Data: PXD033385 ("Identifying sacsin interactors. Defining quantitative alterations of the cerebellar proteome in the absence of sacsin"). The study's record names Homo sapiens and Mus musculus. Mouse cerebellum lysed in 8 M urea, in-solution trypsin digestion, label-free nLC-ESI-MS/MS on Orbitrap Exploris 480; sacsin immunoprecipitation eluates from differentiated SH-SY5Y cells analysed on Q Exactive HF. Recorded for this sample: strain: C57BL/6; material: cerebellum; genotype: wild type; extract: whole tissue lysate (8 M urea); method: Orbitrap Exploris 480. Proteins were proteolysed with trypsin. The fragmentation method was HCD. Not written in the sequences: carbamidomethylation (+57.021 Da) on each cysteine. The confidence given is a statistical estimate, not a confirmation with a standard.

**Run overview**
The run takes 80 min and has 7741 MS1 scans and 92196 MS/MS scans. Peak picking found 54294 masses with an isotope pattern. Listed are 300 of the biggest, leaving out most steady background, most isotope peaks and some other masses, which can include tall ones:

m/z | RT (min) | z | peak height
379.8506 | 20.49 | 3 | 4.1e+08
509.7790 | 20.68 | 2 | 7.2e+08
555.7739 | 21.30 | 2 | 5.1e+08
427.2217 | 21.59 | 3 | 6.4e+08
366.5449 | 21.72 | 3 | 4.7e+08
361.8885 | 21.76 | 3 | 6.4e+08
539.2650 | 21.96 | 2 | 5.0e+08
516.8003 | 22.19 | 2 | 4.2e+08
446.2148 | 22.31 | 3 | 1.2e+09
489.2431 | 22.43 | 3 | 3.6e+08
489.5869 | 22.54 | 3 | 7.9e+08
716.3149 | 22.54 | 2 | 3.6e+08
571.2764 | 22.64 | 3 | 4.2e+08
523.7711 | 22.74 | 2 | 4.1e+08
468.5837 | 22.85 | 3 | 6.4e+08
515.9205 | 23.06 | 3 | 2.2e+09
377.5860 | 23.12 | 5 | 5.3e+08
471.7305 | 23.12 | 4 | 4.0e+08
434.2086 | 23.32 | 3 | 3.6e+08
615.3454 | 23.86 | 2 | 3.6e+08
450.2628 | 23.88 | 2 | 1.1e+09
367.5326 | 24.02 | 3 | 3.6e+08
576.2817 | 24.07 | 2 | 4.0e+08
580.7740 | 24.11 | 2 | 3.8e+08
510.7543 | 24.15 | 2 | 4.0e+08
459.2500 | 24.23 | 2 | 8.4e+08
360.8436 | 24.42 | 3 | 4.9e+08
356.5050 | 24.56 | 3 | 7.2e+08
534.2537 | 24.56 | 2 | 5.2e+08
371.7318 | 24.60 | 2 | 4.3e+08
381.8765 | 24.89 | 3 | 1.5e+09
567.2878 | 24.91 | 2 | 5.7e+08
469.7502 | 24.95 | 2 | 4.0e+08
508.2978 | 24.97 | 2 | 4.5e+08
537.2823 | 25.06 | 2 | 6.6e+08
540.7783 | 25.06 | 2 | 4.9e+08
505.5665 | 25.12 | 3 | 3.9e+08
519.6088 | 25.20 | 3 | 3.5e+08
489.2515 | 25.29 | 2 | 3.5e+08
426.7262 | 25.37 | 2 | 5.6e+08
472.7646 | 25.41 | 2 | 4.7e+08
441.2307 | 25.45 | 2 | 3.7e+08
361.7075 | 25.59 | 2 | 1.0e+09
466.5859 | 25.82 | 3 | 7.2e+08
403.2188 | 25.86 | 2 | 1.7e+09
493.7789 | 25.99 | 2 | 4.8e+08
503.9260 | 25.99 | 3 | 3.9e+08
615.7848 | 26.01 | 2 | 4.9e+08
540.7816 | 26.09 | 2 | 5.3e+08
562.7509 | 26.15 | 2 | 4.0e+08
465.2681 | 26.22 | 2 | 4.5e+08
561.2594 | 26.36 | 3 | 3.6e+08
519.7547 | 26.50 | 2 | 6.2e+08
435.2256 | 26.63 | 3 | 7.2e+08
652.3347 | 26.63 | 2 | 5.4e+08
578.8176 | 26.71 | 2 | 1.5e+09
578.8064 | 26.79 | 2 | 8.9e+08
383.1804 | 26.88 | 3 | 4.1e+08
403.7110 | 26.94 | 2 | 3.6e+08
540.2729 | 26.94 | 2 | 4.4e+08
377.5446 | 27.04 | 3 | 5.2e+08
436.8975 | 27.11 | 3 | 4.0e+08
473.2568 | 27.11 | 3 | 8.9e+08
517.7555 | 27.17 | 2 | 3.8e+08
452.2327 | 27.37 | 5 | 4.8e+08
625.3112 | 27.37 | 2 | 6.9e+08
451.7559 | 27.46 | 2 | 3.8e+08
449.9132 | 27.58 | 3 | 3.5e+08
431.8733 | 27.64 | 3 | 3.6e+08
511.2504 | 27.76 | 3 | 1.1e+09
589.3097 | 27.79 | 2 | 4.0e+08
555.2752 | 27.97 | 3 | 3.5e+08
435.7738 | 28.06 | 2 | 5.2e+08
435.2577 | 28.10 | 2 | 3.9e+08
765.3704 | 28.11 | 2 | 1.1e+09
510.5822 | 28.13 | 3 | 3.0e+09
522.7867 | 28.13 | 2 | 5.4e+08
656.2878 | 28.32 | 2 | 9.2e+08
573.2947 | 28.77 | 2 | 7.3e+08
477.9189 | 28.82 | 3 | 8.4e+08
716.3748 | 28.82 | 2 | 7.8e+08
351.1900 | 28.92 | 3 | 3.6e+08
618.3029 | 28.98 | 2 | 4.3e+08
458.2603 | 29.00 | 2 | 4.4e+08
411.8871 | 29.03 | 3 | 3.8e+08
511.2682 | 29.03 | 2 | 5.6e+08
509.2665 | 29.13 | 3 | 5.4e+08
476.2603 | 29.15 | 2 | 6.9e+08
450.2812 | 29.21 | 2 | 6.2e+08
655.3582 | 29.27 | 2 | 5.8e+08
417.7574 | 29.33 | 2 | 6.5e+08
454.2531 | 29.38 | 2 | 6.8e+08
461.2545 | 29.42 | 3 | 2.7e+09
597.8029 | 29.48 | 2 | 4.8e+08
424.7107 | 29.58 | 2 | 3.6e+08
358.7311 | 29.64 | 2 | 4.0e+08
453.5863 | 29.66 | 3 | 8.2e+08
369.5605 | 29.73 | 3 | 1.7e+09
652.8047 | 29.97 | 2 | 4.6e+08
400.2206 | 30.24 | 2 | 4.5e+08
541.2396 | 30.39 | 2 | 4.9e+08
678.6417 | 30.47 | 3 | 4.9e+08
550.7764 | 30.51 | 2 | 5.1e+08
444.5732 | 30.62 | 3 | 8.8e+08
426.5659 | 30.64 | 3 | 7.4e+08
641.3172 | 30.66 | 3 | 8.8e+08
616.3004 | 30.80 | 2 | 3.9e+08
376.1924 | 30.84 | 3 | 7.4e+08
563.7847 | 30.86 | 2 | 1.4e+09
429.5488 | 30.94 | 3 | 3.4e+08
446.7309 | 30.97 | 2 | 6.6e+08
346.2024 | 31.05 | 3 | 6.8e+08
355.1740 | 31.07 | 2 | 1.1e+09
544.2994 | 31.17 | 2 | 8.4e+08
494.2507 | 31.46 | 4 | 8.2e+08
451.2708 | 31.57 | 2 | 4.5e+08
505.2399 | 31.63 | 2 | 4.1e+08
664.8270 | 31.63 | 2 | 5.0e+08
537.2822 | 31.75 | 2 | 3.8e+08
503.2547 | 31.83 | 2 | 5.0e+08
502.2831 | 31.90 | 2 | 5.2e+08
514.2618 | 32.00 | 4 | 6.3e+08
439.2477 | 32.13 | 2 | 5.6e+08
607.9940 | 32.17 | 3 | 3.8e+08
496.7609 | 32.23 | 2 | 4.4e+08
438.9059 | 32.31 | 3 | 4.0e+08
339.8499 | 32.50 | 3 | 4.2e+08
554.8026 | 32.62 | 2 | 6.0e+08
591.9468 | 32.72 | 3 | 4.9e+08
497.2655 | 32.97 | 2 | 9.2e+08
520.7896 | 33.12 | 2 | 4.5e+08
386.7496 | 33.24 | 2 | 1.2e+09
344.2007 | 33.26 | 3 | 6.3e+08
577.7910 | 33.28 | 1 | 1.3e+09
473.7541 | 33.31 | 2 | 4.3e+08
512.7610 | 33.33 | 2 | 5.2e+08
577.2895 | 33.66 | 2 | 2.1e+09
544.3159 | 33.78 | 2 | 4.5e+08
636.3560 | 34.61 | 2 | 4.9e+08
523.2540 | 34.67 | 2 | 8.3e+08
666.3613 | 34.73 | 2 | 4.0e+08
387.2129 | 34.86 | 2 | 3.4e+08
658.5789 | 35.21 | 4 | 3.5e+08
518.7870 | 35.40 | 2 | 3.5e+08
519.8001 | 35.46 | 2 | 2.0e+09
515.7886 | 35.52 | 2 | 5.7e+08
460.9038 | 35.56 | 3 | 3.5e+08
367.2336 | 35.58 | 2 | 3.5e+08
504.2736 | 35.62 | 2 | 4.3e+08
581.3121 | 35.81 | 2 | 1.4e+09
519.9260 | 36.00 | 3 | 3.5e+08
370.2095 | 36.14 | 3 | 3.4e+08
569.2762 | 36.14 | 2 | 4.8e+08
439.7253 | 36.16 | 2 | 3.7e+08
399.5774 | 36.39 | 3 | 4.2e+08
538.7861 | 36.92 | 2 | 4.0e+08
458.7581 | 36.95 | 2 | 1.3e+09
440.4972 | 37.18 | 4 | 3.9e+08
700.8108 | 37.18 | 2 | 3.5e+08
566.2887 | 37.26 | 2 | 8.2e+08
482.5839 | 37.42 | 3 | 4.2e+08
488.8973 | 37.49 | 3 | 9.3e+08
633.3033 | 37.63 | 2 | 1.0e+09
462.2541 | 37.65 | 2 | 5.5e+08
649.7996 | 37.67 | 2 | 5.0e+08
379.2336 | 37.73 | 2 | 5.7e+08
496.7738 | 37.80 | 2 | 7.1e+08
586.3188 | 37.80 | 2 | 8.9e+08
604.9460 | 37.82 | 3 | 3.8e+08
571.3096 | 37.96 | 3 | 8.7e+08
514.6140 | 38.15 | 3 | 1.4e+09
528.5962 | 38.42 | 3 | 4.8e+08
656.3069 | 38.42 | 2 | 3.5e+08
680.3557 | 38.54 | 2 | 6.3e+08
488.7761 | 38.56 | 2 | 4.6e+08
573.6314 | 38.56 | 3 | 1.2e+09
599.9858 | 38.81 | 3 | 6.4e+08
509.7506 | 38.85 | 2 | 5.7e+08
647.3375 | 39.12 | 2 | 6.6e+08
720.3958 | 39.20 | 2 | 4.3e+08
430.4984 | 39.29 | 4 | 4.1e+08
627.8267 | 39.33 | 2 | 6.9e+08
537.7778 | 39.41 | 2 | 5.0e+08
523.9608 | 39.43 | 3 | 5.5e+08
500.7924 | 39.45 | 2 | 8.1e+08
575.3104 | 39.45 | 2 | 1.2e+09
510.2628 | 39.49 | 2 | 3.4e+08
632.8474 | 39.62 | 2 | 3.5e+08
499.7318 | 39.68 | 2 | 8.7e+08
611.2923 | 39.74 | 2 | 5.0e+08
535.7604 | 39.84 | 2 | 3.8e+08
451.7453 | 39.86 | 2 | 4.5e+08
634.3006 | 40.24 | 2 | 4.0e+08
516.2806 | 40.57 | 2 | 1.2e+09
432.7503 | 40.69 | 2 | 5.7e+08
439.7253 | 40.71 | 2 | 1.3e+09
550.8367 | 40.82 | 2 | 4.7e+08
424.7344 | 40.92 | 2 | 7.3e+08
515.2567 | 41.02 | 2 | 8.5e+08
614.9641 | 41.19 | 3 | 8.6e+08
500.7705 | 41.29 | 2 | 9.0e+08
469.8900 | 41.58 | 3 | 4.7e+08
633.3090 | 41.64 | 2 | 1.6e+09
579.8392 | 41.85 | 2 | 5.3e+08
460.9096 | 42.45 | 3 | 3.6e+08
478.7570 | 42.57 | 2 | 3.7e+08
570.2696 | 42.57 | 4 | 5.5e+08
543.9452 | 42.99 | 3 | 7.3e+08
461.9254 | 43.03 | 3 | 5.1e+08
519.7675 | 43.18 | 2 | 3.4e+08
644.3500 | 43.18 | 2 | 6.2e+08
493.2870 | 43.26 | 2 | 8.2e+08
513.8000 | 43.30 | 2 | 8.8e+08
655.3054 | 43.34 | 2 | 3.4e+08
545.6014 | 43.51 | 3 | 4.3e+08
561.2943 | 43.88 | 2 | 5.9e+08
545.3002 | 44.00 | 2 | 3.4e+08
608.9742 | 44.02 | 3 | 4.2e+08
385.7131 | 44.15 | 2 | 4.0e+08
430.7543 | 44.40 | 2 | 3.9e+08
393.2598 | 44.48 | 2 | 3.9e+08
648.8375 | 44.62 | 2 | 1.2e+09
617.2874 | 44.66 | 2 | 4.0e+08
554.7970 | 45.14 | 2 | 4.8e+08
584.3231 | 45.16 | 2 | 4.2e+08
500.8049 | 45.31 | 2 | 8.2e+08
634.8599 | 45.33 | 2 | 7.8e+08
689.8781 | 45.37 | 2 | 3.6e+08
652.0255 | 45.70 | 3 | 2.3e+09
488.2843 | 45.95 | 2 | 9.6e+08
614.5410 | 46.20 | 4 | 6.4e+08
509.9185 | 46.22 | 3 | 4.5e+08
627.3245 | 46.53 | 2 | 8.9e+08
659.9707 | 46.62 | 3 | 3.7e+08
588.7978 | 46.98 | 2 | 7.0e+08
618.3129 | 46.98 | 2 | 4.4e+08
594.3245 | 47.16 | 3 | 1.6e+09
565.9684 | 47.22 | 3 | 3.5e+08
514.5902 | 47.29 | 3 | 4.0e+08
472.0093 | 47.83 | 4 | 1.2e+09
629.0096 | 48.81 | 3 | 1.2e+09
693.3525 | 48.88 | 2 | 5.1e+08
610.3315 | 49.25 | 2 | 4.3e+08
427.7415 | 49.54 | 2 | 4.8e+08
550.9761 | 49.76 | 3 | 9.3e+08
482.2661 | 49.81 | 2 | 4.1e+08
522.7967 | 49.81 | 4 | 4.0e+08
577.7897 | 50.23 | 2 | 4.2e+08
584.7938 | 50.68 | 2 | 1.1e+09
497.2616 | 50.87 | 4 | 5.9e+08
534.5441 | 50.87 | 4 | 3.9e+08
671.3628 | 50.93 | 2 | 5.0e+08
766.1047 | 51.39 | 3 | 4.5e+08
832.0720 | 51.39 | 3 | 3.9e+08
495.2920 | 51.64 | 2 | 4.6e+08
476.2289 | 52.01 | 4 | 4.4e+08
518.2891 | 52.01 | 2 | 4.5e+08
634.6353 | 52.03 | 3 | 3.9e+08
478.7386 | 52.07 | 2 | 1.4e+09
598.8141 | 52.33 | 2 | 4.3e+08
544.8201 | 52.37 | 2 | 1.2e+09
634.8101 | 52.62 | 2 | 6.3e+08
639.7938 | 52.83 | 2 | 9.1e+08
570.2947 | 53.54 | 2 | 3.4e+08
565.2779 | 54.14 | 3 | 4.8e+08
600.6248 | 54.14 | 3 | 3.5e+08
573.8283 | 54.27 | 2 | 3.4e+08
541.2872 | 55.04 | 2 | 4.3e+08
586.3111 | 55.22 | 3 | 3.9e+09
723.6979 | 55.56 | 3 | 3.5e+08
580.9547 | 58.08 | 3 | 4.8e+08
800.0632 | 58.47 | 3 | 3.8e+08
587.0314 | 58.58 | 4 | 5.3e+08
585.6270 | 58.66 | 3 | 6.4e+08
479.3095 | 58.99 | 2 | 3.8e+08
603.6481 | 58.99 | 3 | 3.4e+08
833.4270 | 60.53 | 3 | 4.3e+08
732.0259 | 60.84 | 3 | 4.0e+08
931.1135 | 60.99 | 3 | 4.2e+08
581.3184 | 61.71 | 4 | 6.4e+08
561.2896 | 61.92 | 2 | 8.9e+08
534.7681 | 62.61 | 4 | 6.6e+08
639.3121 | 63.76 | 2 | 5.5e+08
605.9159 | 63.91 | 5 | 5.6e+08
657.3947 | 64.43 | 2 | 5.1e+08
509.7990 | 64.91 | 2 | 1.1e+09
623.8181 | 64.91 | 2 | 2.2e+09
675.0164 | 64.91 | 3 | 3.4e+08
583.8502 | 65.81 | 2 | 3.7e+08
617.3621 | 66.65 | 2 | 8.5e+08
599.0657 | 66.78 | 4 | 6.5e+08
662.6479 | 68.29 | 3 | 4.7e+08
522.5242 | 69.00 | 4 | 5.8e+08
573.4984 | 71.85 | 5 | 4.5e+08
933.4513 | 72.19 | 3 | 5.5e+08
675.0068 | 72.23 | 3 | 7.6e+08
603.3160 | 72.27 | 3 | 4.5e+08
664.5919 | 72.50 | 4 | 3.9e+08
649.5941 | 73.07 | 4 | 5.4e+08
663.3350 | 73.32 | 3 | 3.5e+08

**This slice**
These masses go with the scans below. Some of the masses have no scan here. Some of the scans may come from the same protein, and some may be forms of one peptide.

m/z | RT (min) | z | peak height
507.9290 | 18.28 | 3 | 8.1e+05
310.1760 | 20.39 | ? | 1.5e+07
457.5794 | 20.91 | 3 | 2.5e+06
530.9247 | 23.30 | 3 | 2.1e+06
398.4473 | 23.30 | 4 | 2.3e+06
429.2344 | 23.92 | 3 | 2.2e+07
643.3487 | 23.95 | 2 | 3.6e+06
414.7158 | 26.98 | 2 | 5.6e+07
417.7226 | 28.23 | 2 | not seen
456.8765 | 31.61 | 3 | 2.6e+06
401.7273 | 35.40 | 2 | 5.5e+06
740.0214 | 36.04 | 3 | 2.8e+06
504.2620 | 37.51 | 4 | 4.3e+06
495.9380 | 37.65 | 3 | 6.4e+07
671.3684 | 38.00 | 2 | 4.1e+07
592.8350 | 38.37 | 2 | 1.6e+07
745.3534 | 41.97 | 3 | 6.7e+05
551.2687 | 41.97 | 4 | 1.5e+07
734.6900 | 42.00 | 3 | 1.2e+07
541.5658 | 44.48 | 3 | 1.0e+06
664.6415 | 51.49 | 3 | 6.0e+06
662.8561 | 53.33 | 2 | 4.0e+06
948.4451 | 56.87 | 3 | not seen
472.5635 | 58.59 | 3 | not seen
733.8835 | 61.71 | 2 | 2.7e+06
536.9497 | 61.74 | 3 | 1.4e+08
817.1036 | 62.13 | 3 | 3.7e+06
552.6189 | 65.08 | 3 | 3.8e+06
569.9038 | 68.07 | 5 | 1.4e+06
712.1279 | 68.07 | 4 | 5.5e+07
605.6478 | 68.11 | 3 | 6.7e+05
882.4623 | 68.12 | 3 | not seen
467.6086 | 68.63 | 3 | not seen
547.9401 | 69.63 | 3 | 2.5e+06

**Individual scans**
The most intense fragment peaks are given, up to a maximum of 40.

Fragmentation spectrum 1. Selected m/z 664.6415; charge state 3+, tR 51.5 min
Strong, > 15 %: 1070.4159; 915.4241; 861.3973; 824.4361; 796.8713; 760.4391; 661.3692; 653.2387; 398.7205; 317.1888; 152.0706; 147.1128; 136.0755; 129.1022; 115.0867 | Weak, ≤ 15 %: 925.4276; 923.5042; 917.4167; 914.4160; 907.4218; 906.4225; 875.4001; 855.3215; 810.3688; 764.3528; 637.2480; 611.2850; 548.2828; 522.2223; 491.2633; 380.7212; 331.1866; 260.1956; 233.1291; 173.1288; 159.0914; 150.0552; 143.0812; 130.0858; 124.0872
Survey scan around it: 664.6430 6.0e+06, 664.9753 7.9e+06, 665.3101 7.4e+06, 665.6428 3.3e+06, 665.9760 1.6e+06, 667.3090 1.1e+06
Matched peaks: 129.1022 y(1)-H2O | 147.1128 y(1) | 861.3973 y(14)(2+) | 115.0867 a(2) | 796.8713 y(13)(2+) | 925.4276 y(15)(2+) | 130.0858 y(1)-NH3 | 143.0812 b(2) | 260.1956 y(2) | 914.4160 b(16)-H2O(2+) | 764.3528 y(6)
First choice: AAQEANRDLMQDMEELK
Certainty: 90%
From: CAP-Gly domain-containing linker protein 1 (Clip1, Q922J3)

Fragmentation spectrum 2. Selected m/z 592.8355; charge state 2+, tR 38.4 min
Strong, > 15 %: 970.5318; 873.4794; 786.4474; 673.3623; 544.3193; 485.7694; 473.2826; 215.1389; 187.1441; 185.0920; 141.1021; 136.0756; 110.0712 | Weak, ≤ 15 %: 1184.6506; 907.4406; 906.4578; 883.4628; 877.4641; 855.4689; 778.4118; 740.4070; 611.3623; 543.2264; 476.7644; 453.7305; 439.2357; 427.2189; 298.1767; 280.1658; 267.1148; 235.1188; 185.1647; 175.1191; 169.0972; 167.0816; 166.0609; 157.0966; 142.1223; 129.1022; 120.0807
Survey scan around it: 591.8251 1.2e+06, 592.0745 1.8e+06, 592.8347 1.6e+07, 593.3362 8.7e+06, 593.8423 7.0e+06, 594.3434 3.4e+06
Matched peaks: 485.7694 y(9)(2+) | 970.5318 y(9) | 873.4794 y(8) | 786.4474 y(7) | 673.3623 y(6) | 544.3193 y(5) | 187.1441 a(2) | 185.0920 int PS | 215.1389 b(2) | 473.2826 y(4) | 157.0966 int PS-CO | 175.1191 y(1) | 427.2189 int PSLE | 280.1658 int PSL-H2O | 298.1767 int PSL | 167.0816 int PS-H2O | 476.7644 y(9)-H2O(2+) | 855.4689 y(8)-H2O
First choice: LTPSLEAGLQR
Certainty: 99%
From: Vacuolar protein sorting-associated protein 11 homolog (Vps11, Q91W86)

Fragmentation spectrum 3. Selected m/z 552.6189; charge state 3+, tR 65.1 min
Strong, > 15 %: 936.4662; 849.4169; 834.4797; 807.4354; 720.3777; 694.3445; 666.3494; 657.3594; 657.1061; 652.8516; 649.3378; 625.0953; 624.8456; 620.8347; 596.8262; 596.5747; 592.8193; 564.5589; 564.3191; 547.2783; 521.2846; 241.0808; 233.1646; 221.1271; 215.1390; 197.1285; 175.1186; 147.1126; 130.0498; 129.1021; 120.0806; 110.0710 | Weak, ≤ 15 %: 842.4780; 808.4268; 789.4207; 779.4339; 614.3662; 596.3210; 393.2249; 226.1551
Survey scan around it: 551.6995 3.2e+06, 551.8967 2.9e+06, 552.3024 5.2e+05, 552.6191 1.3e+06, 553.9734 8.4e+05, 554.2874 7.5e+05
Matched peaks: 120.0806 imm F | 694.3445 b(5) | 175.1186 y(1) | 720.3777 y(6) | 807.4354 b(6) | 521.2846 y(4) | 649.3378 y(5) | 666.3494 a(5) | 547.2783 b(4) | 936.4662 b(7) | 849.4169 y(7) | 393.2249 y(3) | 789.4207 b(6)-H2O | 779.4339 a(6)
First choice: RWFGFLEAQQAFR
Certainty: 99%
From: Bifunctional glutamate/proline--tRNA ligase (Eprs1, Q8CGC7)

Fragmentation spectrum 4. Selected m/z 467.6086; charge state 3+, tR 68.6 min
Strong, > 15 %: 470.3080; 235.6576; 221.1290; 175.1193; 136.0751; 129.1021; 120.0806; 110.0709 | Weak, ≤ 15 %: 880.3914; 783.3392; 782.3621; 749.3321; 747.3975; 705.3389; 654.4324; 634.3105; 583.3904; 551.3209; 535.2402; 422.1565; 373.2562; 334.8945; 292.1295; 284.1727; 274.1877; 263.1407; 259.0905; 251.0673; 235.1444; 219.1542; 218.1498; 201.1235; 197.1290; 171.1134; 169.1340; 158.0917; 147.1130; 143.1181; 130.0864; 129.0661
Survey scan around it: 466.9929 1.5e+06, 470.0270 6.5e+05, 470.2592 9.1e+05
Matched peaks: 470.3080 y(4) | 235.6576 y(4)(2+) | 175.1193 y(1) | 136.0751 imm Y | 634.3105 b(5) | 654.4324 y(6) | 747.3975 b(6) | 235.1444 a(2) | 373.2562 y(3) | 169.1340 int PV-CO | 422.1565 int YEE | 535.2402 int YEEL | 197.1290 int PV | 158.0917 y(1)-NH3 | 274.1877 y(2) | 263.1407 b(2) | 259.0905 int EE | 583.3904 y(5)
First choice: VYEELLAIPVVR
Certainty: 99%
From: Bifunctional glutamate/proline--tRNA ligase (Eprs1, Q8CGC7)

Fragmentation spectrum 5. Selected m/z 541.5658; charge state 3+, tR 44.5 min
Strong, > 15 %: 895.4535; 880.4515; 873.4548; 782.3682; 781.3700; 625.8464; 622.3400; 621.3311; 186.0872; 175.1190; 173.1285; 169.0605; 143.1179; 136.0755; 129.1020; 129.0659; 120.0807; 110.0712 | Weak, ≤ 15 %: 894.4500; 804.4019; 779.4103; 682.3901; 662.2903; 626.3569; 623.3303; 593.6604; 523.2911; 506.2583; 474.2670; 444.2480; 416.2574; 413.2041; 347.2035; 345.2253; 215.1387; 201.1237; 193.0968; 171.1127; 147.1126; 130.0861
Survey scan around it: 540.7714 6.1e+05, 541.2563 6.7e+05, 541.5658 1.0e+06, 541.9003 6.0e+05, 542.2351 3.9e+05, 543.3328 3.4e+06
Matched peaks: none made
First choice: no reliable match
Several fragments fit a peptide of similar m/z: GQLCFEGLR/2 at m/z 540.27, with 175.1190 y(1) | 186.0872 b(2) | 345.2253 y(3) | 474.2670 y(4) | 621.3311 y(5) | 781.3700 y(6) | 894.4500 y(7)

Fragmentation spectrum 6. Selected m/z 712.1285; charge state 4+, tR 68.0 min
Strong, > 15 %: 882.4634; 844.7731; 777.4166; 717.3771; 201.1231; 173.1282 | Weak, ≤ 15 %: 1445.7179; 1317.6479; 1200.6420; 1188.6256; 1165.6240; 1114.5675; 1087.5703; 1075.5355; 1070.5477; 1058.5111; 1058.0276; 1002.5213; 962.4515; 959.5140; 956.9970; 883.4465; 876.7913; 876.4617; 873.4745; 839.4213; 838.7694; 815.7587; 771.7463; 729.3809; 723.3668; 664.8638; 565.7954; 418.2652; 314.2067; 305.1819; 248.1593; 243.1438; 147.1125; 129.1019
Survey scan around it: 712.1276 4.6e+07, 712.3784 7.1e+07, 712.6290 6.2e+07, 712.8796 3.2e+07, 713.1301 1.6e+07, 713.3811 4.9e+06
Matched peaks: 173.1282 a(2) | 882.4634 y(23)(3+) | 777.4166 y(20)(3+) | 201.1231 b(2) | 844.7731 y(22)(3+) | 717.3771 y(7) | 418.2652 y(4) | 959.5140 y(9) | 815.7587 y(21)(3+) | 771.7463 b(20)(3+) | 1087.5703 y(10) | 129.1019 y(1)-H2O | 314.2067 b(3) | 147.1125 y(1) | 1070.5477 y(10)-NH3 | 1165.6240 y(20)(2+) | 305.1819 y(3) | 664.8638 y(12)(2+) | 248.1593 y(2) | 729.3809 y(13)(2+) | 243.1438 int NK
First choice: SLLSDPTYRELIEQLQNKPSDLGTK
Certainty: 99%
From: Stress-induced-phosphoprotein 1 (Stip1, Q60864)

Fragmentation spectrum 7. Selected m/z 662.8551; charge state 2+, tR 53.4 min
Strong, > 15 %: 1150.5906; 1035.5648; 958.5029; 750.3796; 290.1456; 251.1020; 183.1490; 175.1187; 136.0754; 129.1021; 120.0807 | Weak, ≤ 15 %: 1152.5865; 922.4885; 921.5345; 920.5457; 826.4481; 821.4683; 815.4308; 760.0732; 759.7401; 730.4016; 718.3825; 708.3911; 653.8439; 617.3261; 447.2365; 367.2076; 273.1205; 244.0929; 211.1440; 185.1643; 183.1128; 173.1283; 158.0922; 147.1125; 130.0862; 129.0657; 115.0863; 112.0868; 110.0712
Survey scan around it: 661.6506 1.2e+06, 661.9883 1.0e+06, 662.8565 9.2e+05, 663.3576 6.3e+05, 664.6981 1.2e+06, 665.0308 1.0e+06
Matched peaks: 290.1456 y(2) | 1035.5648 b(9) | 175.1187 y(1) | 1150.5906 b(10) | 958.5029 y(8) | 367.2076 b(3) | 821.4683 b(7) | 617.3261 y(5) | 730.4016 y(6) | 920.5457 b(8) | 653.8439 precursor-H2O(2+) | 112.0868 imm R-NH3 | 158.0922 y(1)-NH3 | 273.1205 y(2)-NH3 | 708.3911 b(6) | 447.2365 b(4)-NH3 | 183.1128 a(2)
First choice: (pyro)-QVRPMLLVDDR
Certainty: 99%
From: Haloacid dehalogenase-like hydrolase domain-containing protein 2 (Hdhd2, Q3UGR5)

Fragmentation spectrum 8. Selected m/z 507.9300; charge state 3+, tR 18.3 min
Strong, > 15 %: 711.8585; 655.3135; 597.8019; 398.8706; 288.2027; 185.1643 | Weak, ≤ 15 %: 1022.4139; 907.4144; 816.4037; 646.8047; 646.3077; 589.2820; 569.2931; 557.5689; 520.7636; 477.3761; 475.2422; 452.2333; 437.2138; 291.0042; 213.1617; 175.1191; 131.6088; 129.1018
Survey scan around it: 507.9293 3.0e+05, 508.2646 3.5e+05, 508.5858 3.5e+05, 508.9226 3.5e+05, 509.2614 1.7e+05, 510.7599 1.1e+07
Matched peaks: 655.3135 y(12)(2+) | 597.8019 y(11)(2+) | 185.1643 a(2) | 398.8706 y(11)(3+) | 288.2027 y(2) | 711.8585 y(13)(2+) | 646.8047 y(12)-NH3(2+) | 175.1191 y(1) | 452.2333 y(8)(2+) | 589.2820 y(11)-NH3(2+) | 646.3077 y(12)-H2O(2+) | 569.2931 y(10)(2+) | 520.7636 y(9)(2+) | 213.1617 b(2) | 437.2138 y(12)(3+)
First choice: VIDGPHSGREGEIR
Certainty: 99%
From: Transcription elongation factor SPT5 (Supt5h, O55201)

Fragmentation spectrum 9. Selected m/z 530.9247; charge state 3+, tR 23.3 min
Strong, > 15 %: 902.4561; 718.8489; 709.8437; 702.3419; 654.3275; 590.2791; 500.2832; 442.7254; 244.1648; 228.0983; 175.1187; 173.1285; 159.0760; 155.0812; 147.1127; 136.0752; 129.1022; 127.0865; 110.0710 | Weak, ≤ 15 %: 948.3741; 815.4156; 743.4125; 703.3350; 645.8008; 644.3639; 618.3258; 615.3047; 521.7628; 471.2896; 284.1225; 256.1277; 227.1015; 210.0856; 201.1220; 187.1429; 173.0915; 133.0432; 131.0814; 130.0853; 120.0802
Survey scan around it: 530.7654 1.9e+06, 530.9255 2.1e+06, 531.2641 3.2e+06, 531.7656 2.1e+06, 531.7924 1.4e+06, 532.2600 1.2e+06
Matched peaks: 654.3275 y(10)(2+) | 127.0865 a(2) | 155.0812 b(2) | 129.1022 y(1)-H2O | 718.8489 y(11)(2+) | 147.1127 y(1) | 136.0752 imm Y | 709.8437 y(11)-H2O(2+) | 130.0853 y(1)-NH3 | 284.1225 b(3) | 256.1277 a(3)
First choice: GPEPTRYGDWERK
Certainty: 90%
From: Succinate dehydrogenase assembly factor 4, mitochondrial (Sdhaf4, Q8BTE0)
Probably co-isolated: ASSLSDPVER/2 at m/z 530.77, with 159.0760 b(2) | 175.1187 y(1) | 500.2832 y(4) | 615.3047 y(5) | 702.3419 y(6) | 902.4561 y(8)

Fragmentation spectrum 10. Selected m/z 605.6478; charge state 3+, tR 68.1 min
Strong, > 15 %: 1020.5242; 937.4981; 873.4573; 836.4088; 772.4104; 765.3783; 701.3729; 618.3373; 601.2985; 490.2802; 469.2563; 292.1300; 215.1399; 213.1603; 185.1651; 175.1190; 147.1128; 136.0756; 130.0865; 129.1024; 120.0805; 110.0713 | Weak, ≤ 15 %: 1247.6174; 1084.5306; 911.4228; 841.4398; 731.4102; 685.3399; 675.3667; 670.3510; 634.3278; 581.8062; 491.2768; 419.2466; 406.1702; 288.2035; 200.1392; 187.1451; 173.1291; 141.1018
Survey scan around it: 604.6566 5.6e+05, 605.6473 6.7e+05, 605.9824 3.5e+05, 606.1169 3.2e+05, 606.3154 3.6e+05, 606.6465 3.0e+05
Matched peaks: 120.0805 imm F | 185.1651 a(2) | 136.0756 imm Y | 618.3373 y(5) | 772.4104 y(7)-CH4SO | 213.1603 b(2) | 292.1300 int YQ | 765.3783 y(6) | 701.3729 y(6)-CH4SO | 175.1190 y(1) | 836.4088 y(7) | 873.4573 y(8)-CH4SO | 490.2802 y(4) | 601.2985 b(5)-NH3 | 731.4102 b(6) | 288.2035 y(2) | 419.2466 y(3) | 1084.5306 y(9) | 406.1702 int YQN
First choice: LVYQNIFTAM(ox)QAMIR
Certainty: 99%
From: Guanine nucleotide-binding protein G(q) subunit alpha (Gnaq, P21279) (or a close relative)

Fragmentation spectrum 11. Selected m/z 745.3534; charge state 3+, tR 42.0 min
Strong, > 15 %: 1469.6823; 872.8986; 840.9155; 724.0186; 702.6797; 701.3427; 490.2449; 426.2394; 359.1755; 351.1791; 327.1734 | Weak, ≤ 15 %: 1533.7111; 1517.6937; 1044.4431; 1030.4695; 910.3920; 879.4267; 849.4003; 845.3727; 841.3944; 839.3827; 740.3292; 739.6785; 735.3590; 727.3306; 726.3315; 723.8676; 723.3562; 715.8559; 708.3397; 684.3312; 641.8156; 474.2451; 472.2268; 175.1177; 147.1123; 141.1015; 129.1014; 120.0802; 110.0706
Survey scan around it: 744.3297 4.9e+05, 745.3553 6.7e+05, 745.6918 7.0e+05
Matched peaks: 351.1791 b(6)(2+) | 724.0186 precursor-CH4SO(3+) | 490.2449 y(4) | 872.8986 b(15)(2+) | 701.3427 b(6) | 175.1177 y(1) | 1533.7111 y(13) | 684.3312 b(6)-NH3 | 1030.4695 b(18)(2+) | 641.8156 b(11)(2+) | 739.6785 precursor-NH3(3+)
First choice: RRAMADPEVQQIM(ox)SDPAM(ox)R
Certainty: 60%
From: Stress-induced-phosphoprotein 1 (Stip1, Q60864), if the peptide is right

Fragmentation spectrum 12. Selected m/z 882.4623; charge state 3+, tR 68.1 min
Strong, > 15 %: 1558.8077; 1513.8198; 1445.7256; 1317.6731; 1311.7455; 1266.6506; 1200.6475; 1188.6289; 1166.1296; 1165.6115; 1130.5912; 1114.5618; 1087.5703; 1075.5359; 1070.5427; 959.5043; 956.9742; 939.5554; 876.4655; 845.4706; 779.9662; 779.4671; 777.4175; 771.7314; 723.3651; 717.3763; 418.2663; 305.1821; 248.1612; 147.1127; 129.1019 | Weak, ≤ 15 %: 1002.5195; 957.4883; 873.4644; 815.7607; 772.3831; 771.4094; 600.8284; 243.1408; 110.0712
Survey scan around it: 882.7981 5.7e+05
Compared with scan 6, the neutral mass is about 200.12 Da lighter. The peaks in common include that scan's y(2), y(3), y(4), y(7), y(9), y(10), y(20)(2+) and y(21)(3+).
Matched peaks: 777.4175 y(14)-NH3(2+) | 717.3763 y(7) | 1114.5618 b(19)(2+) | 418.2663 y(4) | 876.4655 precursor-H2O(3+) | 1188.6289 b(10) | 959.5043 y(9) | 1165.6115 y(20)(2+) | 248.1612 y(2) | 1445.7256 b(12) | 129.1019 y(1)-H2O | 1317.6731 b(11) | 1075.5359 b(9) | 1070.5427 y(10)-NH3 | 147.1127 y(1) | 723.3651 b(12)(2+) | 845.4706 y(8) | 1087.5703 y(10) | 1558.8077 b(13) | 1266.6506 y(22)(2+) | 1200.6475 y(11) | 305.1821 y(3) | 815.7607 y(21)(3+) | 600.8284 y(11)(2+)
First choice: LSDPTYRELIEQLQNKPSDLGTK
Certainty: 99%
From: Stress-induced-phosphoprotein 1 (Stip1, Q60864)

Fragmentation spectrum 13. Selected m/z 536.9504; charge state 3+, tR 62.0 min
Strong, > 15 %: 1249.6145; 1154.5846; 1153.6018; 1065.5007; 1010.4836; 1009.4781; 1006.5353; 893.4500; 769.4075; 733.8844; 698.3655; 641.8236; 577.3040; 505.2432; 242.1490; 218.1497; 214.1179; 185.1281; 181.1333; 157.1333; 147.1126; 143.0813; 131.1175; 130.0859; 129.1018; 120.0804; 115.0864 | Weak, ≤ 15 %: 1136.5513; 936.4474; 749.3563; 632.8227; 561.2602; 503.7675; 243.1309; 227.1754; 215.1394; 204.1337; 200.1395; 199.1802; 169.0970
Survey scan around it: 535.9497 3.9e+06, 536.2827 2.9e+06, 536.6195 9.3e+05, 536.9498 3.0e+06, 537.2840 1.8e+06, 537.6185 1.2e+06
Matched peaks: 115.0864 a(2) | 143.0813 b(2) | 733.8844 y(12)(2+) | 641.8236 y(10)(2+) | 698.3655 y(11)(2+) | 157.1333 int AL-CO | 218.1497 y(2) | 147.1126 y(1) | 577.3040 y(9)(2+) | 129.1018 y(1)-H2O | 214.1179 b(3) | 185.1281 int AL | 769.4075 y(13)(2+) | 120.0804 imm F | 130.0859 y(1)-NH3 | 1153.6018 y(9) | 1006.5353 y(8) | 893.4500 y(7) | 200.1395 y(2)-H2O | 503.7675 y(8)(2+) | 632.8227 y(10)-H2O(2+)
First choice: AAALEFLNRFEEAK
Certainty: 99%
From: Stress-induced-phosphoprotein 1 (Stip1, Q60864)

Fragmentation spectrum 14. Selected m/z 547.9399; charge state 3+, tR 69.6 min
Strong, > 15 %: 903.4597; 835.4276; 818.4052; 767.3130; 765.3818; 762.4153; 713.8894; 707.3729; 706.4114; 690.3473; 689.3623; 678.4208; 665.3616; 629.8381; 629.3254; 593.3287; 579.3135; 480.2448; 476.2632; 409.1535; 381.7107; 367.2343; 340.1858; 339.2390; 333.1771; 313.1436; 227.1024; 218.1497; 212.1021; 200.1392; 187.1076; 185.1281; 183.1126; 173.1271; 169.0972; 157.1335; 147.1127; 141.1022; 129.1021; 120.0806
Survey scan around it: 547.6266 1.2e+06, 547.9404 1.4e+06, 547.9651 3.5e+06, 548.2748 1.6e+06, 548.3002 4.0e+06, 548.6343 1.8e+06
Matched peaks: 762.4153 y(6) | 120.0806 imm F | 665.3616 y(5) | 129.1021 y(1)-H2O | 147.1127 y(1) | 381.7107 y(6)(2+) | 409.1535 b(3) | 767.3130 b(6)
First choice: FM(ox)NPFNLPNLYQK
Certainty: 90%
From: Stress-induced-phosphoprotein 1 (Stip1, Q60864)

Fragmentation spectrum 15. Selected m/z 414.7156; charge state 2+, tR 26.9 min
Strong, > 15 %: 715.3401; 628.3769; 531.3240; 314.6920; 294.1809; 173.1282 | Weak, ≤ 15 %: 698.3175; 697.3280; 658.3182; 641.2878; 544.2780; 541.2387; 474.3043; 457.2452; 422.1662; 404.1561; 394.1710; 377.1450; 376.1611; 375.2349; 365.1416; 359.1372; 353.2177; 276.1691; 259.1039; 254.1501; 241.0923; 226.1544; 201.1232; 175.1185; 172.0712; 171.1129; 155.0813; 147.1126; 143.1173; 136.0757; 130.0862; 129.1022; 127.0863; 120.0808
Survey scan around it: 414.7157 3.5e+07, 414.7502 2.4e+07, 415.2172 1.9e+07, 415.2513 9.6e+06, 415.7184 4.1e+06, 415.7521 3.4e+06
Matched peaks: 715.3401 y(6) | 294.1809 y(2) | 658.3182 y(5) | 171.1129 b(2) | 147.1126 y(1) | 129.1022 y(1)-H2O | 544.2780 y(4) | 698.3175 y(6)-NH3 | 259.1039 int GNS | 276.1691 y(2)-H2O | 136.0757 imm Y | 143.1173 a(2) | 457.2452 y(3) | 241.0923 int GNS-H2O | 130.0862 y(1)-NH3 | 120.0808 imm F | 422.1662 int GNSY | 697.3280 y(6)-H2O | 641.2878 y(5)-NH3
First choice: IGNSYFK
Certainty: 95%
From: Stress-induced-phosphoprotein 1 (Stip1, Q60864)
Probably co-isolated: SLPGVVTR/2 at m/z 414.75, with 175.1185 y(1) | 201.1232 b(2) | 375.2349 y(3) | 474.3043 y(4) | 531.3240 y(5) | 628.3769 y(6)

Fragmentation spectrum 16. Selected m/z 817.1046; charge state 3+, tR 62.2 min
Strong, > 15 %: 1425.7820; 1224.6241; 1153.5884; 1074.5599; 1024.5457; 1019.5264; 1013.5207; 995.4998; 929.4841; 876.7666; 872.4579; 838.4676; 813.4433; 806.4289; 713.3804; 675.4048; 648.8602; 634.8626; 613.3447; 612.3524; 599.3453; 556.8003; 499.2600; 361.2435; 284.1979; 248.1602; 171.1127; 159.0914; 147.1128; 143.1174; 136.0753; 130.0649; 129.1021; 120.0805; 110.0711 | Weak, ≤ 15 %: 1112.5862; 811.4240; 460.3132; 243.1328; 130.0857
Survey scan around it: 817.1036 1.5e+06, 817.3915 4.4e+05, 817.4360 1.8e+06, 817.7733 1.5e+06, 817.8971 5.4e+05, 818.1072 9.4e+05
Matched peaks: 838.4676 y(7) | 1024.5457 y(8) | 1153.5884 y(9) | 675.4048 y(6) | 159.0914 imm W | 1224.6241 y(10) | 129.1021 y(1)-H2O | 248.1602 y(2) | 147.1128 y(1) | 136.0753 imm Y | 171.1127 b(2) | 713.3804 b(13)(2+) | 613.3447 b(11)(2+) | 284.1979 b(3) | 361.2435 y(3) | 648.8602 b(12)(2+) | 806.4289 b(14)(2+) | 1074.5599 y(18)-H2O(2+) | 143.1174 a(2) | 556.8003 b(10)(2+) | 995.4998 b(17)(2+) | 243.1328 int LE | 811.4240 precursor-NH3(3+) | 460.3132 y(4) | 130.0857 y(1)-NH3 | 1112.5862 b(10)
First choice: LGLEAKKEENLAEWYSQVITK
Certainty: 99%
From: Bifunctional glutamate/proline--tRNA ligase (Eprs1, Q8CGC7)

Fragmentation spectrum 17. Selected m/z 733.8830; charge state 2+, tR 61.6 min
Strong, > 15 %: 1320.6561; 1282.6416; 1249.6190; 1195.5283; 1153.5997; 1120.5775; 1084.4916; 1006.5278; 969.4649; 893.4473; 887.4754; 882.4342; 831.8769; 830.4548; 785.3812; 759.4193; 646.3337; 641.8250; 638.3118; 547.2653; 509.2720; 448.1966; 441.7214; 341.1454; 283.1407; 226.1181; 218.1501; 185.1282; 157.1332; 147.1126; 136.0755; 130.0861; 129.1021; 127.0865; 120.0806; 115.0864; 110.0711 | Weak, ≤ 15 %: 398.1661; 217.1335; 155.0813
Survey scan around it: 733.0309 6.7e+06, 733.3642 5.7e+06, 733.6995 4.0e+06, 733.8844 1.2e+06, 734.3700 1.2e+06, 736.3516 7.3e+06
Relative to scan 13, this peptide measures about 142.08 Da lighter. Recurring here: scan 13's y(1), y(2), y(7), y(8), y(9) and y(10)(2+).
Matched peaks: 547.2653 int NRFE | 1249.6190 b(10) | 147.1126 y(1) | 157.1332 a(2) | 129.1021 y(1)-H2O | 185.1282 b(2) | 218.1501 y(2) | 1282.6416 y(10) | 1153.5997 y(9) | 1320.6561 b(11) | 1006.5278 y(8) | 130.0861 y(1)-NH3 | 641.8250 y(10)(2+) | 1120.5775 b(9) | 120.0806 imm F | 893.4473 y(7)
First choice: ALEFLNRFEEAK
Certainty: 99%
From: Stress-induced-phosphoprotein 1 (Stip1, Q60864)

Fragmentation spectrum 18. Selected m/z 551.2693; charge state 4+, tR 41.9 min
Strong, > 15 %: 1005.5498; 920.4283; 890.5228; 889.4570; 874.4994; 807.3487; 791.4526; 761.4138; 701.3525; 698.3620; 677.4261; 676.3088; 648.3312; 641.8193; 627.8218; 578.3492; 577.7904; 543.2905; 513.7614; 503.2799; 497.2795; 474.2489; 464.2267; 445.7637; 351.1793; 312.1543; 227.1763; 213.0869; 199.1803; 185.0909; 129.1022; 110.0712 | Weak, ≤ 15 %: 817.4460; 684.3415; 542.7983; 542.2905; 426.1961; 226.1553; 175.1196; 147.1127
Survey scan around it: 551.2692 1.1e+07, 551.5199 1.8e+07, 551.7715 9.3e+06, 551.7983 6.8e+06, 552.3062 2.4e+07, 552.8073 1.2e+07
Matched peaks: 474.2489 y(4) | 464.2267 b(8)(2+) | 641.8193 b(11)(2+) | 807.3487 y(7) | 351.1793 b(6)(2+) | 213.0869 int DP | 513.7614 b(9)(2+) | 577.7904 b(10)(2+) | 701.3525 b(6) | 676.3088 y(6) | 497.2795 b(4)-H2O | 920.4283 y(8) | 698.3620 b(12)(2+) | 185.0909 int DP-CO | 175.1196 y(1)
First choice: RRAMADPEVQQIMSDPAMR
Certainty: 99%
From: Stress-induced-phosphoprotein 1 (Stip1, Q60864)

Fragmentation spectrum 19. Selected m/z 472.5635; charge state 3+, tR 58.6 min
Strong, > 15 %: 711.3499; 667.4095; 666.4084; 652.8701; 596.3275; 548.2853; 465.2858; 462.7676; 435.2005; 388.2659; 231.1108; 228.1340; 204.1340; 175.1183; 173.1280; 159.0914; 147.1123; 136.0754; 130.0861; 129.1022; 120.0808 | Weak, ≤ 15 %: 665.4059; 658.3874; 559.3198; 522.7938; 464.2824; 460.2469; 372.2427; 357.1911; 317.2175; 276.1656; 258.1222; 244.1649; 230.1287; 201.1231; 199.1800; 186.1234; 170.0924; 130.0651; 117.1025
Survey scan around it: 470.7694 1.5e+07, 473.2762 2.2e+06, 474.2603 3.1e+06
Matched peaks: 136.0754 imm Y | 548.2853 y(4) | 435.2005 y(3) | 175.1183 y(1) | 159.0914 imm W | 228.1340 b(2) | 711.3499 y(5)
First choice: VQYQWYLMER
Certainty: 99%
From: NADH dehydrogenase [ubiquinone] 1 alpha subcomplex subunit 1 (Ndufa1, O35683)

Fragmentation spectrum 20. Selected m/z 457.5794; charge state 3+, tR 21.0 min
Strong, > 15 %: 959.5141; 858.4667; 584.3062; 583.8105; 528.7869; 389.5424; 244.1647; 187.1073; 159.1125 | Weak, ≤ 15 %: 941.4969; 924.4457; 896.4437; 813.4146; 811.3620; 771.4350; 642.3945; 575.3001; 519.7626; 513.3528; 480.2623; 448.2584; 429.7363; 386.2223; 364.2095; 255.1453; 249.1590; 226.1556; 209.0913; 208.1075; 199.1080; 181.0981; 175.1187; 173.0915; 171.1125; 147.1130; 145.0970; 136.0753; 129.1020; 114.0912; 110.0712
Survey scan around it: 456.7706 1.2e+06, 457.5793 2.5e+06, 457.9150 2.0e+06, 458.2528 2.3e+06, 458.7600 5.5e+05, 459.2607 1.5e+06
Matched peaks: 159.1125 a(2) | 584.3062 y(10)-NH3(2+) | 583.8105 y(10)-H2O(2+) | 528.7869 y(9)(2+) | 959.5141 y(8) | 858.4667 y(7) | 187.1073 b(2) | 244.1647 y(2) | 480.2623 y(8)(2+) | 171.1125 int PT-CO | 129.1020 y(1)-H2O | 642.3945 y(5) | 429.7363 y(7)(2+) | 771.4350 y(6) | 181.0981 int PT-H2O | 199.1080 int PT | 226.1556 y(2)-H2O | 147.1130 y(1) | 941.4969 y(8)-H2O | 513.3528 y(4) | 386.2223 y(6)(2+)
First choice: SVQPTSEERIPK
Certainty: 99%
From: Septin-9 (Septin9, Q80UG5)

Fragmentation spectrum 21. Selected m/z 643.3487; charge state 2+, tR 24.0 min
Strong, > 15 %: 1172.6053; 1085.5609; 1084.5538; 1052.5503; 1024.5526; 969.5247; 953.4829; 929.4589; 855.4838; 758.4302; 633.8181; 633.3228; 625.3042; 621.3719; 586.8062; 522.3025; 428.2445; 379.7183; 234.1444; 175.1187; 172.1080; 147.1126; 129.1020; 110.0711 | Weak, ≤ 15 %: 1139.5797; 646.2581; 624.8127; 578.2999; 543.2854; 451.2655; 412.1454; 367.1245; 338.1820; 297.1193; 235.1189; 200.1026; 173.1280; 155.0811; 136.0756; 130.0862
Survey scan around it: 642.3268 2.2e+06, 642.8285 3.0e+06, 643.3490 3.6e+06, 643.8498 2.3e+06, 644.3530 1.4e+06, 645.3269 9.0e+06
Matched peaks: 1052.5503 b(9) | 234.1444 y(2) | 1172.6053 y(10) | 129.1020 y(1)-H2O | 953.4829 b(8) | 147.1126 y(1) | 1024.5526 a(9) | 586.8062 y(10)(2+) | 1139.5797 b(10) | 130.0862 y(1)-NH3 | 543.2854 y(9)(2+) | 136.0756 imm Y | 173.1280 a(2)
First choice: ISGVNRYYVSK
Certainty: 99%
From: NADH dehydrogenase [ubiquinone] 1 alpha subcomplex subunit 1 (Ndufa1, O35683)

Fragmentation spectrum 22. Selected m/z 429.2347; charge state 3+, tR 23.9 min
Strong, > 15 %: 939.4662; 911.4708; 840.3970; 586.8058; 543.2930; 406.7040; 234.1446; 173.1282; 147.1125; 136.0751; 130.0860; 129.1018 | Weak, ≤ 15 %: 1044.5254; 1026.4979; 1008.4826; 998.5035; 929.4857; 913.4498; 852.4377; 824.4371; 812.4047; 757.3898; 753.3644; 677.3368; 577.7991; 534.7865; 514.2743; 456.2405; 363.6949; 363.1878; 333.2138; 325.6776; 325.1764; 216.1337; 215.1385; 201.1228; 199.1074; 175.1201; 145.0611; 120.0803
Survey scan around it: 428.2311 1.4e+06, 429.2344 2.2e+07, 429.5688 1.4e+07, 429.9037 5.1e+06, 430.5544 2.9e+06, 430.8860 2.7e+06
The same neutral mass as scan 21, in a different charge state and at about the same time. Recurring here: scan 21's y(1), y(2), y(9)(2+) and y(10)(2+).
Matched peaks: 586.8058 y(10)(2+) | 234.1446 y(2) | 129.1018 y(1)-H2O | 147.1125 y(1) | 911.4708 y(7)-H2O | 543.2930 y(9)(2+) | 130.0860 y(1)-NH3 | 173.1282 a(2) | 136.0751 imm Y | 216.1337 y(2)-H2O | 201.1228 b(2) | 929.4857 y(7) | 333.2138 y(3) | 577.7991 y(10)-H2O(2+) | 456.2405 y(7)-H2O(2+) | 145.0611 int SG
First choice: ISGVNRYYVSK
Certainty: 99%
From: NADH dehydrogenase [ubiquinone] 1 alpha subcomplex subunit 1 (Ndufa1, O35683)

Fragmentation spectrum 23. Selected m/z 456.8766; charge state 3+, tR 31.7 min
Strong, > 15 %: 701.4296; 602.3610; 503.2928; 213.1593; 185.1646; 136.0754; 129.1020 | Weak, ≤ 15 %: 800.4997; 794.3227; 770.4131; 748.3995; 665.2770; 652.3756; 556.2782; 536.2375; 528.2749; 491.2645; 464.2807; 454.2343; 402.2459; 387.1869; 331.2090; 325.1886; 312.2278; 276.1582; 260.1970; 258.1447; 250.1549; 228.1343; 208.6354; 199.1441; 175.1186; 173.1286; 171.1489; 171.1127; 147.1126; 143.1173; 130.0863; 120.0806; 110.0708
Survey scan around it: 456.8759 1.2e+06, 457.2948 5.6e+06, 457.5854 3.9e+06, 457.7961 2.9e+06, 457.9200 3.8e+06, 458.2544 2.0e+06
Matched peaks: 129.1020 y(1)-H2O | 147.1126 y(1) | 120.0806 imm F | 130.0863 y(1)-NH3 | 794.3227 y(6) | 536.2375 y(4) | 276.1582 y(2) | 665.2770 y(5) | 258.1447 y(2)-H2O | 387.1869 y(3)-H2O
First choice: FKAPMEEMEEK
Certainty: 90%
From: Protein phosphatase 1 regulatory inhibitor subunit 16B (Ppp1r16b, Q8VHQ3)

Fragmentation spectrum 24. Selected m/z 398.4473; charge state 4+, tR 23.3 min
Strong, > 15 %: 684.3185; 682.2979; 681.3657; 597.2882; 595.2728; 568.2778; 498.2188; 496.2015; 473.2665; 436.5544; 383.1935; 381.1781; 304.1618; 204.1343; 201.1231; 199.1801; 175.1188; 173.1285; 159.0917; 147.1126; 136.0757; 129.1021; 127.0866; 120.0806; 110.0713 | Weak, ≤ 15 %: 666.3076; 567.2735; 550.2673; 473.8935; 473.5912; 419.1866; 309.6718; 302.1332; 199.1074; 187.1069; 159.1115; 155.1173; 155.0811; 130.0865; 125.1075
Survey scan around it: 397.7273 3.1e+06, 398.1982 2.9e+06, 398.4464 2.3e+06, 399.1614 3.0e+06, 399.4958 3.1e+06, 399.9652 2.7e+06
Matched peaks: 597.2882 y(9)-NH3(2+) | 129.1021 y(1)-H2O | 136.0757 imm Y | 127.0866 a(2) | 381.1781 b(4) | 147.1126 y(1) | 159.0917 imm W | 436.5544 y(10)(3+) | 130.0865 y(1)-NH3 | 309.6718 y(4)(2+) | 155.0811 b(2)
First choice: GPEPTRYGDWERK
Certainty: 90%
From: Succinate dehydrogenase assembly factor 4, mitochondrial (Sdhaf4, Q8BTE0)

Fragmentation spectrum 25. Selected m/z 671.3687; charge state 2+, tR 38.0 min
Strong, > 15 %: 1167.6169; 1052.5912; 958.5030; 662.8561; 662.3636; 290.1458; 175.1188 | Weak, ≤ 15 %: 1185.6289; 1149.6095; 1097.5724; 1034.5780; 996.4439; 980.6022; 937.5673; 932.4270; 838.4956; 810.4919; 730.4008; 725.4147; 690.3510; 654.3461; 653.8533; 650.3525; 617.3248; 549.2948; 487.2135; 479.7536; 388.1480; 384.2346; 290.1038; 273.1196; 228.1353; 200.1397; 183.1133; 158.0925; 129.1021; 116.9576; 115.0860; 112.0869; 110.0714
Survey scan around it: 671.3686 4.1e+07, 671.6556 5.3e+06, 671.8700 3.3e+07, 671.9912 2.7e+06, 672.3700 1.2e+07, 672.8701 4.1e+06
Against scan 7, this peptide measures about 17.03 Da heavier. Shared peaks include scan 7's y(1), y(2), y(5) and y(8). Moved by the same mass: that scan's b(3) to 384.2346, b(6) to 725.4147, b(7) to 838.4956, b(8) to 937.5673, b(9) to 1052.5912.
Matched peaks: 1052.5912 b(9) | 290.1458 y(2) | 662.3636 precursor-H2O(2+) | 175.1188 y(1) | 662.8561 precursor-NH3(2+) | 1167.6169 b(10) | 958.5030 y(8) | 384.2346 b(3) | 1097.5724 y(9)-NH3 | 937.5673 b(8) | 838.4956 b(7) | 1034.5780 b(9)-H2O | 112.0869 imm R-NH3 | 617.3248 y(5) | 200.1397 a(2) | 479.7536 y(8)(2+) | 725.4147 b(6) | 273.1196 y(2)-NH3 | 388.1480 y(3)-NH3 | 228.1353 b(2) | 1149.6095 b(10)-H2O | 549.2948 y(9)-NH3(2+) | 158.0925 y(1)-NH3 | 487.2135 y(4)-NH3
First choice: QVRPMLLVDDR
Certainty: 99%
From: Haloacid dehalogenase-like hydrolase domain-containing protein 2 (Hdhd2, Q3UGR5)

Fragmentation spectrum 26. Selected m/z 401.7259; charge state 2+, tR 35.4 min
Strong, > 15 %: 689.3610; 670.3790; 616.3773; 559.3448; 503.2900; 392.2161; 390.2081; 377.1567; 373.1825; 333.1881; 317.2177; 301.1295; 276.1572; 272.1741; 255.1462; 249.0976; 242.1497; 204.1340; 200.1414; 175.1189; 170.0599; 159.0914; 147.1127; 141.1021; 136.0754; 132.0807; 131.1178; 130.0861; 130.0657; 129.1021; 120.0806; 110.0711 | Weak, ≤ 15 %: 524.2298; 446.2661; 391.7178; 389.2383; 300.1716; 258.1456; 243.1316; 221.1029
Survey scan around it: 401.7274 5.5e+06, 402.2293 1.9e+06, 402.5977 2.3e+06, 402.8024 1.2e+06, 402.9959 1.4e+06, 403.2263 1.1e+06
Matched peaks: 503.2900 y(5) | 272.1741 a(2) | 129.1021 y(1)-H2O | 147.1127 y(1) | 159.0914 imm W | 616.3773 y(6) | 130.0861 y(1)-NH3 | 389.2383 y(3) | 300.1716 b(2) | 446.2661 y(4)
First choice: WLGGELK
Certainty: 95%
From: Intersectin-1 (Itsn1, Q9Z0R4)

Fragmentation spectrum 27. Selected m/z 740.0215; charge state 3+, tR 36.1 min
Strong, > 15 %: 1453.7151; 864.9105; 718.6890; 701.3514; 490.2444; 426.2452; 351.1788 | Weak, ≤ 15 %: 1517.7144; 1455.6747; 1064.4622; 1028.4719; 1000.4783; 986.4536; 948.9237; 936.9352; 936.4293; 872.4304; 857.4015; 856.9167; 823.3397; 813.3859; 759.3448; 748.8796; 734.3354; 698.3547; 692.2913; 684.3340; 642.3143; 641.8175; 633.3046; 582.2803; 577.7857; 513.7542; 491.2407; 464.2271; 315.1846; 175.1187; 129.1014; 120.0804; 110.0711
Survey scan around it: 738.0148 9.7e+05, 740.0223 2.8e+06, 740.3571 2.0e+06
Relative to scan 18, this peptide measures about 15.99 Da heavier. Shared peaks include that scan's b(6), b(6)(2+), b(8)(2+), b(9)(2+), b(10)(2+), b(11)(2+), b(12)(2+) and y(1). Moved by the same mass: scan 18's y(4) to 490.2444, y(6) to 692.2913, y(7) to 823.3397, y(8) to 936.4293.
Matched peaks: 351.1788 b(6)(2+) | 864.9105 b(15)(2+) | 718.6890 precursor-CH4SO(3+) | 490.2444 y(4) | 426.2452 y(4)-CH4SO | 701.3514 b(6) | 1453.7151 y(13)-CH4SO | 1517.7144 y(13) | 464.2271 b(8)(2+) | 642.3143 b(11)(2+) isotope | 684.3340 b(6)-NH3 | 759.3448 y(13)(2+) | 641.8175 b(11)(2+) | 823.3397 y(7) | 175.1187 y(1) | 936.4293 y(8) | 734.3354 precursor-NH3(3+) | 577.7857 b(10)(2+) | 698.3547 b(12)(2+) | 692.2913 y(6) | 513.7542 b(9)(2+) | 633.3046 b(11)-NH3(2+) | 872.4304 y(8)-CH4SO
First choice: RRAMADPEVQQIMSDPAM(ox)R
Certainty: 99%
From: Stress-induced-phosphoprotein 1 (Stip1, Q60864)

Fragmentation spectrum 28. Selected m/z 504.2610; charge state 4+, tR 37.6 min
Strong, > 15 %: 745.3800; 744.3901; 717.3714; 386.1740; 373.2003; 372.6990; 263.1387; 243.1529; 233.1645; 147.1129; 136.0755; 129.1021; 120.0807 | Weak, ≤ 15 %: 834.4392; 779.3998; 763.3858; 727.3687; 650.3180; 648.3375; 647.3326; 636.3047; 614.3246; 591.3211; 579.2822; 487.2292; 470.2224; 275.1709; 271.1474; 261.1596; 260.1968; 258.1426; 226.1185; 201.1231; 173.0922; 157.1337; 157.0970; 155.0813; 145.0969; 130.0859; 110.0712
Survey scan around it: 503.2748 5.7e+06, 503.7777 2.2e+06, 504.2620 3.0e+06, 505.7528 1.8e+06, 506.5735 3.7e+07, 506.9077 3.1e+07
Matched peaks: 129.1021 y(1)-H2O | 147.1129 y(1) | 110.0712 imm H | 271.1474 b(5)-H2O(2+) | 636.3047 y(11)(2+) | 130.0859 y(1)-NH3 | 260.1968 y(2)
First choice: SKLETAIASHQQAMEELK
Certainty: 60%
From: CAP-Gly domain-containing linker protein 1 (Clip1, Q922J3), if the peptide is right

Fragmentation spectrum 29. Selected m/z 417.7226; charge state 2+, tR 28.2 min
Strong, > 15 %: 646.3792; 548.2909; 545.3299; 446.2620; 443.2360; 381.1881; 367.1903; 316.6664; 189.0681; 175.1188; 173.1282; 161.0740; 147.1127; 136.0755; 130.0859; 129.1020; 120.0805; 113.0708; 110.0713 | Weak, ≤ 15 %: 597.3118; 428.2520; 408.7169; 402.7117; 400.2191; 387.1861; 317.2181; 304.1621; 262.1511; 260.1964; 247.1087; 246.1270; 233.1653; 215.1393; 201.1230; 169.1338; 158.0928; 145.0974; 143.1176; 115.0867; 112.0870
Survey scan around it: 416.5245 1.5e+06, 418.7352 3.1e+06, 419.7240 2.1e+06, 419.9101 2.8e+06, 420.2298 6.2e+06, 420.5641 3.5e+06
Matched peaks: 646.3792 y(6) | 129.1020 y(1)-H2O | 161.0740 a(2) | 147.1127 y(1) | 130.0859 y(1)-NH3 | 446.2620 y(4) | 545.3299 y(5) | 189.0681 b(2) | 317.2181 y(3) | 428.2520 y(4)-H2O | 408.7169 precursor-H2O(2+) | 387.1861 int TVEG | 260.1964 y(2)
First choice: GMTVEGLK
Certainty: 99%
From: Bifunctional glutamate/proline--tRNA ligase (Eprs1, Q8CGC7)

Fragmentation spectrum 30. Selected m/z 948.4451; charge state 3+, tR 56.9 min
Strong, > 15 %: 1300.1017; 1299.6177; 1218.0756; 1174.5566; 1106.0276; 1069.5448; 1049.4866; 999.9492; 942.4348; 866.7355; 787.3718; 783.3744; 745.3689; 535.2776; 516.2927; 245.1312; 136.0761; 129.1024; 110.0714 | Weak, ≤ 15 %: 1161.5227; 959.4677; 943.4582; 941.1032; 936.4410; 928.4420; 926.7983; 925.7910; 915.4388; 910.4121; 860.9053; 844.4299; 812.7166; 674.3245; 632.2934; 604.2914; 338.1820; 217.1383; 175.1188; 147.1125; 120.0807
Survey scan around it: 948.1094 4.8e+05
Matched peaks: 535.2776 y(10)(2+) | 1049.4866 y(18)(2+) | 1106.0276 y(19)(2+) | 942.4348 y(16)(2+) | 999.9492 y(17)(2+) | 110.0714 imm H | 1218.0756 y(21)(2+) | 787.3718 y(14)(2+) | 136.0761 imm Y | 745.3689 b(6) | 1299.6177 y(22)(2+) | 1174.5566 y(20)(2+) | 245.1312 b(2) | 1069.5448 y(10) | 516.2927 y(5) | 866.7355 y(22)(3+) | 860.9053 y(15)(2+) | 175.1188 y(1) | 120.0807 imm F | 632.2934 b(5) | 217.1383 a(2) | 604.2914 a(5) | 959.4677 b(8) | 338.1820 int SHL | 844.4299 b(7) | 674.3245 y(12)(2+)
First choice: IMYSHLVDYFPEYDGPQRDAQAAR isolated at M+1
Certainty: 99%
From: Guanine nucleotide-binding protein G(q) subunit alpha (Gnaq, P21279)

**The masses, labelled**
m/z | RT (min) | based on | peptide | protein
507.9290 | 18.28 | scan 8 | VIDGPHSGREGEIR | Supt5h
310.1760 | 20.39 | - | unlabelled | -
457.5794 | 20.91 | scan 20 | SVQPTSEERIPK | Septin9
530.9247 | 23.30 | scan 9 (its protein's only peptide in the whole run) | GPEPTRYGDWERK | Sdhaf4 (rests on one peptide)
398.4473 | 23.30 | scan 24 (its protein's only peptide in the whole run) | GPEPTRYGDWERK | Sdhaf4 (rests on one peptide)
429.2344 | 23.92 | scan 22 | ISGVNRYYVSK | Ndufa1
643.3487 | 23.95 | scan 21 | ISGVNRYYVSK | Ndufa1
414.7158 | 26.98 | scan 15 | IGNSYFK | Stip1
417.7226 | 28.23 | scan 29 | GMTVEGLK | Eprs1
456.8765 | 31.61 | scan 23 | FKAPMEEMEEK | Ppp1r16b
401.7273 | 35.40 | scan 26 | WLGGELK | Itsn1
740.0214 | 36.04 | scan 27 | RRAMADPEVQQIMSDPAM(ox)R | Stip1
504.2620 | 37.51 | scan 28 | SKLETAIASHQQAMEELK (uncertain) | Clip1, if the peptide is right
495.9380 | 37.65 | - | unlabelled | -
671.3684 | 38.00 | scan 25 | QVRPMLLVDDR | Hdhd2
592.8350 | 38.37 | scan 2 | LTPSLEAGLQR | Vps11
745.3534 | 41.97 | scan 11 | RRAMADPEVQQIM(ox)SDPAM(ox)R (uncertain) | Stip1, if the peptide is right
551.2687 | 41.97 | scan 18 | RRAMADPEVQQIMSDPAMR | Stip1
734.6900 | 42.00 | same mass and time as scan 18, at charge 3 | RRAMADPEVQQIMSDPAMR | Stip1
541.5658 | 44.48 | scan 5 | unlabelled | -
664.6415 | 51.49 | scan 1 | AAQEANRDLMQDMEELK | Clip1
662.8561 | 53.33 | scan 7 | (pyro)-QVRPMLLVDDR | Hdhd2
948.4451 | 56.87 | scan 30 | IMYSHLVDYFPEYDGPQRDAQAAR isolated at M+1 | Gnaq
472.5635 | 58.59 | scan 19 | VQYQWYLMER | Ndufa1
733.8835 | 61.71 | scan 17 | ALEFLNRFEEAK | Stip1
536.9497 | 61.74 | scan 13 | AAALEFLNRFEEAK | Stip1
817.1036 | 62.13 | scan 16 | LGLEAKKEENLAEWYSQVITK | Eprs1
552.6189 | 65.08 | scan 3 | RWFGFLEAQQAFR | Eprs1
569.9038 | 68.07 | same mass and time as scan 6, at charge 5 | SLLSDPTYRELIEQLQNKPSDLGTK | Stip1
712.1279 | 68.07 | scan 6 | SLLSDPTYRELIEQLQNKPSDLGTK | Stip1
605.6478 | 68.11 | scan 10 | LVYQNIFTAM(ox)QAMIR | Gnaq (or a close relative)
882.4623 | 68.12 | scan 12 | LSDPTYRELIEQLQNKPSDLGTK | Stip1
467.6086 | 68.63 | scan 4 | VYEELLAIPVVR | Eprs1
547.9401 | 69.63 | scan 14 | FM(ox)NPFNLPNLYQK | Stip1

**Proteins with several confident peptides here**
- Scans 3, 4, 16 and 29: 4 peptides of Bifunctional glutamate/proline--tRNA ligase (Eprs1, Q8CGC7). These scans cover residues 149-161, 465-472, 1014-1034 and 1196-1207 of its 1512 residues.
- Scans 6, 12, 13, 14, 15, 17, 18 and 27: 7 peptides of Stress-induced-phosphoprotein 1 (Stip1, Q60864). These scans cover residues 79-92, 124-136, 145-169, 306-312 and 487-505 of its 543 residues. Scan 11 may belong here too.
- Scans 10 and 30: 2 peptides of Guanine nucleotide-binding protein G(q) subunit alpha (Gnaq, P21279). These scans cover residues 78-92 and 283-306 of its 359 residues. 1 of the peptides could also come from a close relative.
- Scans 19, 21 and 22: 2 peptides of NADH dehydrogenase [ubiquinone] 1 alpha subcomplex subunit 1 (Ndufa1, O35683). These scans cover residues 41-50 and 54-64 of its 70 residues.